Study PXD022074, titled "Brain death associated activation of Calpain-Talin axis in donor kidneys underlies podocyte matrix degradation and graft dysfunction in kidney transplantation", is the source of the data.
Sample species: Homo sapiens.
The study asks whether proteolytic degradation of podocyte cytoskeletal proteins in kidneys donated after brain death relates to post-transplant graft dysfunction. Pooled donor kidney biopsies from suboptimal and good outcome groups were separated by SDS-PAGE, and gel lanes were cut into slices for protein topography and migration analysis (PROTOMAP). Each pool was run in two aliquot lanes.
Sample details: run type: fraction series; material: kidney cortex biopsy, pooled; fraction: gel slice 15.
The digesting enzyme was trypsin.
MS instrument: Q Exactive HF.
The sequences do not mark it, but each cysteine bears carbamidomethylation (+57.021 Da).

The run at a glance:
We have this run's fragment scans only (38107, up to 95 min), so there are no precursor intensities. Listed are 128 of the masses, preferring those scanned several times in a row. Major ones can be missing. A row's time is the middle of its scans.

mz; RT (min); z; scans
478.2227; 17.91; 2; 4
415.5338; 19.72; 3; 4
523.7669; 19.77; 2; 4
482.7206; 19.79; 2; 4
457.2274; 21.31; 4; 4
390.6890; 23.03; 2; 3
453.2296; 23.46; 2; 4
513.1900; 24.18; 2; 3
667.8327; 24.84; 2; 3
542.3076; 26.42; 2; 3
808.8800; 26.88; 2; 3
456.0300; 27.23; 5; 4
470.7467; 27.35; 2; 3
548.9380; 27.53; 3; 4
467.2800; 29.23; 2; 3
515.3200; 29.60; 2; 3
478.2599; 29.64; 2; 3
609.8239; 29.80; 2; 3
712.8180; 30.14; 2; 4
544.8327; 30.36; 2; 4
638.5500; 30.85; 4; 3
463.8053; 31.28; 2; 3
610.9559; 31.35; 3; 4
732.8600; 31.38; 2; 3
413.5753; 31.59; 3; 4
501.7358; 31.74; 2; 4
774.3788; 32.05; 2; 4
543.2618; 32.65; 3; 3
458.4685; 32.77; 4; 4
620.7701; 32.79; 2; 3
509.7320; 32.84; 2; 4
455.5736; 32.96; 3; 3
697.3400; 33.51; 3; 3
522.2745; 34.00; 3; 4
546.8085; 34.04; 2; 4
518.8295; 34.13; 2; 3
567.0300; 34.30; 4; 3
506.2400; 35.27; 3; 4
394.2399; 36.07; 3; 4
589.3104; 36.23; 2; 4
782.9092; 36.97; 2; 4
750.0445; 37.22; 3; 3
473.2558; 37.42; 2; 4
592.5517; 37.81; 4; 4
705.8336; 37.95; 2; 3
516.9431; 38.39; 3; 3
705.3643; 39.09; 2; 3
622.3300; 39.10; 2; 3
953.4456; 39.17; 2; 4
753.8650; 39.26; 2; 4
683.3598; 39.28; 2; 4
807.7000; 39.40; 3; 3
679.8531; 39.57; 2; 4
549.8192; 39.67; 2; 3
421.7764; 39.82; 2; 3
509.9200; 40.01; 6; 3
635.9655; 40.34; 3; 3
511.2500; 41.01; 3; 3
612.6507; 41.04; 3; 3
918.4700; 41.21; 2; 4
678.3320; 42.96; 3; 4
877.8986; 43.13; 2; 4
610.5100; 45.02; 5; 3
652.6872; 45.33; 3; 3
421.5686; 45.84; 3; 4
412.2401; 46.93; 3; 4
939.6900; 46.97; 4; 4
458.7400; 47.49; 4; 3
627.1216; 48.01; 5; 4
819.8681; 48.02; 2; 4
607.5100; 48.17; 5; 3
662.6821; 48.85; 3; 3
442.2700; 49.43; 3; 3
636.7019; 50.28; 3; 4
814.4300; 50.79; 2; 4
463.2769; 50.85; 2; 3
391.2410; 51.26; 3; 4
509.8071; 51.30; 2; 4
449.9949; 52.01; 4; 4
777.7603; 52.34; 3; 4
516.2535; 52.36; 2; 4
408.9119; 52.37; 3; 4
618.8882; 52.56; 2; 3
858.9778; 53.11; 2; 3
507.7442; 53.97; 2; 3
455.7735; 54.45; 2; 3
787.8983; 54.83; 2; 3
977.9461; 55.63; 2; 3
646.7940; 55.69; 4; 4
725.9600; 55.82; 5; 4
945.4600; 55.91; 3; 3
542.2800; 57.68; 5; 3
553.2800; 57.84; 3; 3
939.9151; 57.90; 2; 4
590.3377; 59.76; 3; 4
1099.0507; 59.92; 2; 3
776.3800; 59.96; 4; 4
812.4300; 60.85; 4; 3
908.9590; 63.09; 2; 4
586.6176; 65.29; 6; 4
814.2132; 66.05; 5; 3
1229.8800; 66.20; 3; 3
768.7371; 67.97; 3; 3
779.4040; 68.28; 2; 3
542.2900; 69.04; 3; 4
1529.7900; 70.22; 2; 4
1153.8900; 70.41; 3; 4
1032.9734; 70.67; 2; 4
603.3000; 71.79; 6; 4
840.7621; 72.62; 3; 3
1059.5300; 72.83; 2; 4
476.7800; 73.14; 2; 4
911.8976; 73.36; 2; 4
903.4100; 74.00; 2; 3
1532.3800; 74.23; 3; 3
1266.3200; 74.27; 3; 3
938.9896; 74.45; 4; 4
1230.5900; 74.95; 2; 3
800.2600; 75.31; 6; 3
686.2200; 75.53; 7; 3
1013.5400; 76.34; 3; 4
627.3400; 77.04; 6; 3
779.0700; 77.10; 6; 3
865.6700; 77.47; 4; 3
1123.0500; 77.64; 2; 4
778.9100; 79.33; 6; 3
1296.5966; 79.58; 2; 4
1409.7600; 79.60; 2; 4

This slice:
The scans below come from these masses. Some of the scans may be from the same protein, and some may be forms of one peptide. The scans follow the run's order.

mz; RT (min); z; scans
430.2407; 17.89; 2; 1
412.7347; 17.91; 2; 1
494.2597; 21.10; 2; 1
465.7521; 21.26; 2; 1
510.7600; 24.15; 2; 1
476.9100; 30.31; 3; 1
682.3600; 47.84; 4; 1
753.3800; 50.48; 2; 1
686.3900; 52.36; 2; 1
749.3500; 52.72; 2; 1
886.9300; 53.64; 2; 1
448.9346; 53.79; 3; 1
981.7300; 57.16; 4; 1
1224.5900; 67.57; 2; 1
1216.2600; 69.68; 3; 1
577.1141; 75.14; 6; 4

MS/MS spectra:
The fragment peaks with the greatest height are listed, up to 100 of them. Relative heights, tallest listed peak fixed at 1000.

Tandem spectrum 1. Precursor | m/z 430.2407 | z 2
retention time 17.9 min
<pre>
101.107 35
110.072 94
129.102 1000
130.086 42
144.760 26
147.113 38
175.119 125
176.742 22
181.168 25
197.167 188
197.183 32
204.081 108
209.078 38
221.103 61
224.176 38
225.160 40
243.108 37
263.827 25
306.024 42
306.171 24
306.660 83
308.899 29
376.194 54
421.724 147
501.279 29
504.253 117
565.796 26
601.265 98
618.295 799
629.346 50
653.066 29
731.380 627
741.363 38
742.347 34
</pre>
Fragment annotation: {"175.119": "y1 +R", "376.194": "y3 +NS", "504.253": "y4 +Q", "618.295": "y5 +N", "731.380": "y6 +L", "601.265": "y5-NH3", "224.176": "b2-H2O", "225.160": "b2-NH3", "101.107": "a1", "421.724": "prec-NH3++", "243.108": "int. NQ"}
Proposed peptide: KLNQNSR 99%
Protein: Eukaryotic translation initiation factor 3 subunit E (EIF3E, P60228)

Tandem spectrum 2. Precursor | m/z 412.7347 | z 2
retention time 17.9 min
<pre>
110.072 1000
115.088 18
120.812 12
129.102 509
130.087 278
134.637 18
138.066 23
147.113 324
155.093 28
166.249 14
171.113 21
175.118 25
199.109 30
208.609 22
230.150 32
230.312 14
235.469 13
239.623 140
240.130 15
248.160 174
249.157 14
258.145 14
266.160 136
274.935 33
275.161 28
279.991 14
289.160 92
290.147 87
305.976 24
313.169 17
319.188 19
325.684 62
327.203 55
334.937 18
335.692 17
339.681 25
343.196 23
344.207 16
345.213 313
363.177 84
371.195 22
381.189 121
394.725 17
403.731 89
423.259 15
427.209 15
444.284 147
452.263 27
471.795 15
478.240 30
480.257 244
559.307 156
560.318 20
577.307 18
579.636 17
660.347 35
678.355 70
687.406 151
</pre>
Fragment annotation: {"147.113": "y1 +K", "248.160": "y2 +T", "345.213": "y3 +P", "444.284": "y4 +V", "559.307": "y5 +D", "687.406": "y6 +K", "344.207": "y6++", "266.160": "b2 +HK", "381.189": "b3 +D", "480.257": "b4 +V", "577.307": "b5 +P", "289.160": "b5++", "678.355": "b6 +T", "339.681": "b6++", "129.102": "y1-H2O", "130.087": "y1-NH3", "230.150": "y2-H2O", "327.203": "y3-H2O", "335.692": "y6-NH3++", "363.177": "b3-H2O", "660.347": "b6-H2O", "452.263": "a4", "403.731": "prec-H2O++", "171.113": "int. PT-CO", "199.109": "int. PT", "343.196": "int. KDV", "110.072": "H immonium"}
Proposed peptide: HKDVPTK 99%
Protein: Phytanoyl-CoA hydroxylase-interacting protein-like (PHYHIPL, Q96FC7)

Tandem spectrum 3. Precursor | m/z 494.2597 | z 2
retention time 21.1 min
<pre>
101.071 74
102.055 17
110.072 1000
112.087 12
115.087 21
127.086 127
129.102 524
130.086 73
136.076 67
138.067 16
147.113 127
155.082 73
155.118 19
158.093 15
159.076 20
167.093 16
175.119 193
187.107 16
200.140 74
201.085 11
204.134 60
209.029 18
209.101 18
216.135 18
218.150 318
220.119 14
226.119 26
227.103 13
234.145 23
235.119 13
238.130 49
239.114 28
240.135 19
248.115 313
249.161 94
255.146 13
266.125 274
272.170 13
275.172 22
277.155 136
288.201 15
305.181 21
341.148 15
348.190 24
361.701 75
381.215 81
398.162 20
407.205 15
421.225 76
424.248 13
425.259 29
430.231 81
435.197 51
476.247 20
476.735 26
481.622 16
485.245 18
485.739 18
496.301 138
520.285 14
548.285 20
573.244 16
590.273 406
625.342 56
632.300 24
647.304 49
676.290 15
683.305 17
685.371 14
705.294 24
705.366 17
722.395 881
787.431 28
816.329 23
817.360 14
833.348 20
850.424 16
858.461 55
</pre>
Fragment annotation: {"175.119": "y1 +R", "288.201": "y2 +L", "425.259": "y3 +H", "496.301": "y4 +A", "625.342": "y5 +E", "722.395": "y6 +P", "361.701": "y6++", "430.231": "y7++ +H", "266.125": "b3 +GAH", "407.205": "b8++", "158.093": "y1-NH3", "705.366": "y6-NH3", "421.225": "y7-H2O++", "248.115": "b3-H2O", "101.071": "a2", "238.130": "a3", "201.085": "int. EA", "227.103": "int. PE", "235.119": "int. HP", "435.197": "int. AHPE", "548.285": "int. PEAHL", "102.055": "E immonium", "110.072": "H immonium", "112.087": "R-NH3 immonium"}
Proposed peptide: GAHPEAHLR 99%
Protein: N-acetylglucosamine-6-phosphate deacetylase (AMDHD2, Q9Y303)

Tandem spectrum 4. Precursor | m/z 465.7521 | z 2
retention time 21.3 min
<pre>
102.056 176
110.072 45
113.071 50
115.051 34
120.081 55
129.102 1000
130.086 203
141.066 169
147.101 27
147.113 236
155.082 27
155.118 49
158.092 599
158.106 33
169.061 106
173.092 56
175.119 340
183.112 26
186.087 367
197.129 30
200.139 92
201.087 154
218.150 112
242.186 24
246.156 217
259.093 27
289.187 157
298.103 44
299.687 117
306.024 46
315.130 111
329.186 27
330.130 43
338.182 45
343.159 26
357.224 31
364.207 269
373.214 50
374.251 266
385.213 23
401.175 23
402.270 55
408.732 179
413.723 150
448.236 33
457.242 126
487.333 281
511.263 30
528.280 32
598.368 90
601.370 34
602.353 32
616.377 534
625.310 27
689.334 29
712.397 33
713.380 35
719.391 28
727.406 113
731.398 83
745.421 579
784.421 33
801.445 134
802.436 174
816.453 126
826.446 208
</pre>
Fragment annotation: {"175.119": "y1 +R", "246.156": "y2 +A", "374.251": "y3 +K", "487.333": "y4 +L", "616.377": "y5 +E", "745.421": "y6 +E", "373.214": "y6++", "816.453": "y7 +A", "408.732": "y7++", "186.087": "b2 +NA", "315.130": "b3 +E", "357.224": "y3-NH3", "598.368": "y5-H2O", "299.687": "y5-H2O++", "727.406": "y6-H2O", "364.207": "y6-H2O++", "169.061": "b2-NH3", "298.103": "b3-NH3", "158.092": "a2", "457.242": "prec-NH3++", "173.092": "int. AE-CO", "200.139": "int. KA", "201.087": "int. AE", "242.186": "int. LK", "259.093": "int. EE", "330.130": "int. AEE", "102.056": "E immonium"}
Proposed peptide: NAEELKAR 99%
Protein: Apolipoprotein A-IV (APOA4, P06727)

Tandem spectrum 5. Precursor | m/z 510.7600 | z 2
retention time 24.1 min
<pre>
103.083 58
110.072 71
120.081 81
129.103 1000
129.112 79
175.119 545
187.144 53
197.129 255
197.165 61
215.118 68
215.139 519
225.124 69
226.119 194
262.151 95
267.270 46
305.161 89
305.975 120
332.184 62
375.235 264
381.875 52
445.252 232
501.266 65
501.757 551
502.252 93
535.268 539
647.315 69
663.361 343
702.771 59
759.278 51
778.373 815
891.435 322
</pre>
Fragment annotation: {"175.119": "y1 +R", "262.151": "y2 +S", "375.235": "y3 +L", "535.268": "y4 +C", "663.361": "y5 +K", "332.184": "y5++", "225.124": "b2-H2O", "215.139": "a2", "501.757": "prec-H2O++", "502.252": "prec-NH3++", "129.112": "R immonium"}
Proposed peptide: EIDKCLSR 99%
Protein: Guanine nucleotide-binding protein subunit alpha-13 (GNA13, Q14344)

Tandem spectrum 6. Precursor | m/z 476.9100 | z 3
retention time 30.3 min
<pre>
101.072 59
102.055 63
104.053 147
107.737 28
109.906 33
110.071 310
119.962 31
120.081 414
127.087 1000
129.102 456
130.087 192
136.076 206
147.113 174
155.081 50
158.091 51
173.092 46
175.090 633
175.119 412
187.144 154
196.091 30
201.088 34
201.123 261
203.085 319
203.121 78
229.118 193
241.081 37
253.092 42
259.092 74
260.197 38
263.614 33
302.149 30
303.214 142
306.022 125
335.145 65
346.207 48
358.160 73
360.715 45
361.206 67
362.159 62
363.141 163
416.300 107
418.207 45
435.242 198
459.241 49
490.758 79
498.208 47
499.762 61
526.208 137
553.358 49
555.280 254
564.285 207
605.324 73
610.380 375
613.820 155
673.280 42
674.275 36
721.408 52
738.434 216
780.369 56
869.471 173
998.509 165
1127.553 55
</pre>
Fragment annotation: {"175.119": "y1 +R", "303.214": "y2 +K", "416.300": "y3 +L", "553.358": "y4 +H", "610.380": "y5 +G", "738.434": "y6 +Q", "869.471": "y7 +M", "435.242": "y7++", "998.509": "y8 +E", "499.762": "y8++", "1127.553": "y9 +E", "564.285": "y9++", "613.820": "y10++ +V", "203.085": "b2 +AM", "302.149": "b3 +V", "158.091": "y1-NH3", "721.408": "y6-NH3", "361.206": "y6-NH3++", "490.758": "y8-H2O++", "555.280": "y9-H2O++", "673.280": "b6-H2O", "498.208": "b9-H2O++", "175.090": "a2", "201.123": "int. VE-CO", "229.118": "int. VE", "241.081": "int. EE-H2O", "259.092": "int. EE", "358.160": "int. VEE", "101.072": "Q immonium", "102.055": "E immonium", "104.053": "M immonium", "110.071": "H immonium"}
Proposed peptide: AMVEEMQGHLKR 99%
Protein: Transducin beta-like protein 2 (TBL2, Q9Y4P3)

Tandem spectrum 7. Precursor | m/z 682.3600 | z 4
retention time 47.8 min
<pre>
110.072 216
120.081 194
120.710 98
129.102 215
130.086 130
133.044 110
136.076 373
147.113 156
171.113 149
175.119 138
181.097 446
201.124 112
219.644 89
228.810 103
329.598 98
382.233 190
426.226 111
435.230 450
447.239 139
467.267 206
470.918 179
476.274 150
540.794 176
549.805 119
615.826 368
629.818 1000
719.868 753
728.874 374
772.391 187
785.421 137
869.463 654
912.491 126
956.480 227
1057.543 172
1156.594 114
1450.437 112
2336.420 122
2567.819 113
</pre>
Fragment annotation: {"147.113": "y1 +K", "447.239": "y3 +YH", "772.391": "y6 +PEV", "869.463": "y7 +P", "435.230": "y7++", "956.480": "y8 +S", "1057.543": "y9 +T", "1156.594": "y10 +V", "382.233": "b7++", "476.274": "b9++ +TS", "549.805": "b10++ +F", "629.818": "b11++ +C", "728.874": "b13++ +PT", "785.421": "b14++ +L", "129.102": "y1-H2O", "130.086": "y1-NH3", "426.226": "y7-H2O++", "467.267": "b9-H2O++", "540.794": "b10-H2O++", "719.868": "b13-H2O++", "201.124": "int. LS", "110.072": "H immonium", "120.081": "F immonium", "133.044": "C(cam) immonium", "136.076": "Y immonium"}
Proposed peptide: RILSHGVTSFCPTLVTSPPEVYHK via the M+1 peak 99%
Protein: N-acetylglucosamine-6-phosphate deacetylase (AMDHD2, Q9Y303)

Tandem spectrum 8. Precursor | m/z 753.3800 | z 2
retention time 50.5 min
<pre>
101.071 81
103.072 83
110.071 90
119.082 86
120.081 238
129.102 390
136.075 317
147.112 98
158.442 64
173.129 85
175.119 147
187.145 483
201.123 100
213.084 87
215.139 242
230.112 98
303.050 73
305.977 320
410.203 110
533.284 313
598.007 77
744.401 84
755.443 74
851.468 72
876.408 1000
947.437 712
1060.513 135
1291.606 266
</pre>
Fragment annotation: {"175.119": "y1 +R", "533.284": "y4 +VCV", "876.408": "y7 +PMD", "947.437": "y8 +A", "1060.513": "y9 +I", "1291.606": "y12 +SGS", "215.139": "b2 +TL", "187.145": "a2", "173.129": "int. LS-CO", "201.123": "int. LS"}
Proposed peptide: TLSGSIAPMDVCVR 90%
Protein: N-acetylglucosamine-6-phosphate deacetylase (AMDHD2, Q9Y303)

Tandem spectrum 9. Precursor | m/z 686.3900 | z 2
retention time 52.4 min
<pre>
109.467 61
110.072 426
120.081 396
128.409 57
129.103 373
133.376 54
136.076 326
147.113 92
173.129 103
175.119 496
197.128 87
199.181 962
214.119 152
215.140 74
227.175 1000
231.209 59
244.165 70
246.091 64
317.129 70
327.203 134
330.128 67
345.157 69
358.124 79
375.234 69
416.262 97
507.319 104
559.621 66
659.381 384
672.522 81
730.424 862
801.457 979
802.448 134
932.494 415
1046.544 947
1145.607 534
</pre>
Fragment annotation: {"175.119": "y1 +R", "375.234": "y3 +SI", "659.381": "y6 +GQV", "730.424": "y7 +A", "801.457": "y8 +A", "932.494": "y9 +M", "1046.544": "y10 +N", "1145.607": "y11 +V", "227.175": "b2 +IL", "199.181": "a2", "214.119": "int. VN", "246.091": "int. NM", "317.129": "int. NMA", "327.203": "int. LVN", "345.157": "int. VNM"}
Proposed peptide: ILVNMAAGQVSIR 99%
Protein: 3-oxoacyl-[acyl-carrier-protein] synthase, mitochondrial (OXSM, Q9NWU1)

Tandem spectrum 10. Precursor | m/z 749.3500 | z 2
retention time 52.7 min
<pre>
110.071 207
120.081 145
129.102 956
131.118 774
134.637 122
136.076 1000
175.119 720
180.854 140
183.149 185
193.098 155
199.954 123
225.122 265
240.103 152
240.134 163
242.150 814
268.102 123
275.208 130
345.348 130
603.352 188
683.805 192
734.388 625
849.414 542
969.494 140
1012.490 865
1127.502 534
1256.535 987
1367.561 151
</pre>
Fragment annotation: {"175.119": "y1 +R", "603.352": "y5", "734.388": "y6 +M", "849.414": "y7 +D", "1127.502": "y9 +DY", "1256.535": "y10 +E", "242.150": "b2 +LQ", "683.805": "y11-H2O++", "225.122": "b2-NH3", "136.076": "Y immonium"}
Proposed peptide: LQEDYDMESVLR 99%
Protein: Serpin B9 (SERPINB9, P50453)

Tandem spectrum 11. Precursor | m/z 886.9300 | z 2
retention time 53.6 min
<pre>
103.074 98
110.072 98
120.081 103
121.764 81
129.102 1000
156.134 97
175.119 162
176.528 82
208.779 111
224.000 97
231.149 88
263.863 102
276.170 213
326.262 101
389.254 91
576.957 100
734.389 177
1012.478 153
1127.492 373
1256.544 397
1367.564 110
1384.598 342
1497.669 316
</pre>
Compared with scan 10, this peptide measures about 275.16 Da heavier. Shared peaks include scan 10's y1, y6, y9 and y10.
Fragment annotation: {"175.119": "y1 +R", "734.389": "y6", "1012.478": "y8 +YD", "1127.492": "y9 +D", "1256.544": "y10 +E", "1384.598": "y11 +Q", "1497.669": "y12 +L", "276.170": "b2 +FK", "389.254": "b3 +L", "1367.564": "y11-NH3", "120.081": "F immonium"}
Proposed peptide: FKLQEDYDMESVLR 99%
Protein: Serpin B9 (SERPINB9, P50453)

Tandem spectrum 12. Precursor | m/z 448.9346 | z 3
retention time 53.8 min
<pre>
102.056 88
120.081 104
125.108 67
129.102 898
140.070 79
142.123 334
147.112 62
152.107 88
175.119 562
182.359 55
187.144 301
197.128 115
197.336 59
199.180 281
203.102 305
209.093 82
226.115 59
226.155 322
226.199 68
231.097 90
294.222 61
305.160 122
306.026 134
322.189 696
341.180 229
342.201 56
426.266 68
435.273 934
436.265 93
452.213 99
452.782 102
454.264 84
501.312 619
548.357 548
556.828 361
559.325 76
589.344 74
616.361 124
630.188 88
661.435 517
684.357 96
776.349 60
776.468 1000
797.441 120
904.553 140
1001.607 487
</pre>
Fragment annotation: {"175.119": "y1 +R", "322.189": "y2 +F", "435.273": "y3 +I", "548.357": "y4 +L", "661.435": "y5 +L", "776.468": "y6 +D", "904.553": "y7 +K", "452.782": "y7++", "1001.607": "y8 +P", "501.312": "y8++", "616.361": "y10++ +TE", "684.357": "b6", "797.441": "b7 +L", "305.160": "y2-NH3", "556.828": "y9-H2O++", "197.128": "b2-H2O", "187.144": "a2", "203.102": "int. TE-CO", "226.155": "int. PK", "231.097": "int. TE", "341.180": "int. PKD", "342.201": "int. DLL", "454.264": "int. PKDL", "102.056": "E immonium", "120.081": "F immonium"}
Proposed peptide: LTEPKDLLIFR 99%
Protein: Mannose-6-phosphate isomerase (MPI, P34949)

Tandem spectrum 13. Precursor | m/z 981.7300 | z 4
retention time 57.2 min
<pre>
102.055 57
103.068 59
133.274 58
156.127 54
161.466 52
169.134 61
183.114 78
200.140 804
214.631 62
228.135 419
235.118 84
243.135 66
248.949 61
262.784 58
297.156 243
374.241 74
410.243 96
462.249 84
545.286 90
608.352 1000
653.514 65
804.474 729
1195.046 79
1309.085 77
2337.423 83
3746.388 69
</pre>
Fragment annotation: {"374.241": "y3 +NIK", "608.352": "y5 +PH", "804.474": "y7 +PV", "228.135": "b2 +NL", "297.156": "b3-H2O", "410.243": "b4-H2O", "200.140": "a2", "235.118": "int. PH", "243.135": "int. LE", "462.249": "int. PHNI", "545.286": "int. PVPHN", "102.055": "E immonium"}
Proposed peptide: NLSLEAIQLCDRDGN[Deamidated]KSQDSGIAEMEELPVPHNIK via the M+2 peak 25%; alternatively NLSLEAIQLCDRDGNKSQDSGIAEMEELPVPHNIK via the M+3 peak 20%; alternatively NLSLEAIQ[Deamidated]LCDRDGNKSQDSGIAEMEELPVPHNIK via the M+2 peak 5%; alternatively NLSLEAIQLCDRDGNKSQ[Deamidated]DSGIAEMEELPVPHNIK via the M+2 peak 5%
The extra dalton could be deamidation or an isotope peak.
Protein: Phytanoyl-CoA hydroxylase-interacting protein-like (PHYHIPL, Q96FC7), if the peptide is right

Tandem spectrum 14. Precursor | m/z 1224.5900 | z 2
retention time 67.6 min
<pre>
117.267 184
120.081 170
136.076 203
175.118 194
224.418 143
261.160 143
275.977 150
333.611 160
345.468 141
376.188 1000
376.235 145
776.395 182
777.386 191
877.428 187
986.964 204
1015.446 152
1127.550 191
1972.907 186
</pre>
Fragment annotation: {"175.118": "y1 +R", "776.395": "y7", "877.428": "y8 +T", "1127.550": "y10 +SY", "261.160": "b2 +FI", "376.188": "b3 +D", "120.081": "F immonium", "136.076": "Y immonium"}
Proposed peptide: FIDVPTLCEMLSYTPSSSKDR via the M+2 peak 90%
Protein: Mannose-6-phosphate isomerase (MPI, P34949)

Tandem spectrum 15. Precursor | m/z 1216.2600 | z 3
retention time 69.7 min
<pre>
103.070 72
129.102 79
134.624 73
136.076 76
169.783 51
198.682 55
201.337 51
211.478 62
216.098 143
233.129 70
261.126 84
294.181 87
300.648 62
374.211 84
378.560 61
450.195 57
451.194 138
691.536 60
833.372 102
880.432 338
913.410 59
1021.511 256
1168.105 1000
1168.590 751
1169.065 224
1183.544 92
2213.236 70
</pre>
Fragment annotation: {"880.432": "y8", "1021.511": "y18++", "1168.105": "y21++ +PPV", "216.098": "b2 +SQ", "833.372": "b7", "129.102": "y1-H2O", "233.129": "int. PY-CO", "261.126": "int. PY", "294.181": "int. PPV", "374.211": "int. PYL", "136.076": "Y immonium"}
Proposed peptide: SQEDPYLSIYDPPVPDFTIMKTEVPGSVTEYK via the M+1 peak 60%
Protein: Mannose-6-phosphate isomerase (MPI, P34949), if the peptide is right

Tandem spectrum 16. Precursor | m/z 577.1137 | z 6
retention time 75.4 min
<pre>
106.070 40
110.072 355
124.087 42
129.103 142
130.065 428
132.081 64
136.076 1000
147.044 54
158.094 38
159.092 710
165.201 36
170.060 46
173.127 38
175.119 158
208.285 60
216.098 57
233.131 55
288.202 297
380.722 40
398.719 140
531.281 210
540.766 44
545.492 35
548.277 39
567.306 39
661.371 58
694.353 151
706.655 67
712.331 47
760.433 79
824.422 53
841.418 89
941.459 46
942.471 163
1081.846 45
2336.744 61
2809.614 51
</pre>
Fragment annotation: {"175.119": "y1 +R", "288.202": "y2 +L", "531.281": "y4 +NE", "694.353": "y5 +Y", "841.418": "y6 +F", "942.471": "y7 +T", "158.094": "y1-NH3", "233.131": "a2", "216.098": "int. TN", "110.072": "H immonium", "136.076": "Y immonium", "159.092": "W immonium"}
Proposed peptide: YPIEHGIITNWDDMEKIWHHTFYNELR 60%

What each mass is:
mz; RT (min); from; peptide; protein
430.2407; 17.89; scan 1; KLNQNSR; EIF3E
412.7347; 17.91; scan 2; HKDVPTK; PHYHIPL
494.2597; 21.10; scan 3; GAHPEAHLR; AMDHD2
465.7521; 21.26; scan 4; NAEELKAR; APOA4
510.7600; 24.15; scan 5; EIDKCLSR; GNA13
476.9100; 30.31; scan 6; AMVEEMQGHLKR; TBL2
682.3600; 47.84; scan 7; RILSHGVTSFCPTLVTSPPEVYHK via the M+1 peak; AMDHD2
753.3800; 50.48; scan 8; TLSGSIAPMDVCVR; AMDHD2
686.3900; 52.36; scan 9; ILVNMAAGQVSIR; OXSM
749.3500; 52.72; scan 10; LQEDYDMESVLR; SERPINB9
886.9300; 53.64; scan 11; FKLQEDYDMESVLR; SERPINB9
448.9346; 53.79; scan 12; LTEPKDLLIFR; MPI
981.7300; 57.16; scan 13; NLSLEAIQLCDRDGN[Deamidated]KSQDSGIAEMEELPVPHNIK via the M+2 peak (only a guess); PHYHIPL, if the peptide is right
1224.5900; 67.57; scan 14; FIDVPTLCEMLSYTPSSSKDR via the M+2 peak; MPI
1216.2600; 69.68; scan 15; SQEDPYLSIYDPPVPDFTIMKTEVPGSVTEYK via the M+1 peak (uncertain); MPI, if the peptide is right
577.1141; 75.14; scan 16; YPIEHGIITNWDDMEKIWHHTFYNELR (uncertain); -

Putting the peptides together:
- Scans 3, 7 and 8: 3 peptides of N-acetylglucosamine-6-phosphate deacetylase (AMDHD2, Q9Y303). These scans cover residues 97-120, 153-161 and 327-340 of its 409 residues.
- Scans 10 and 11: 2 peptides of Serpin B9 (SERPINB9, P50453). These scans cover residues 272-285 of its 376 residues.
- Scans 12 and 14: 2 peptides of Mannose-6-phosphate isomerase (MPI, P34949). These scans cover residues 302-322 and 408-418 of its 423 residues. Scan 15 may belong here too.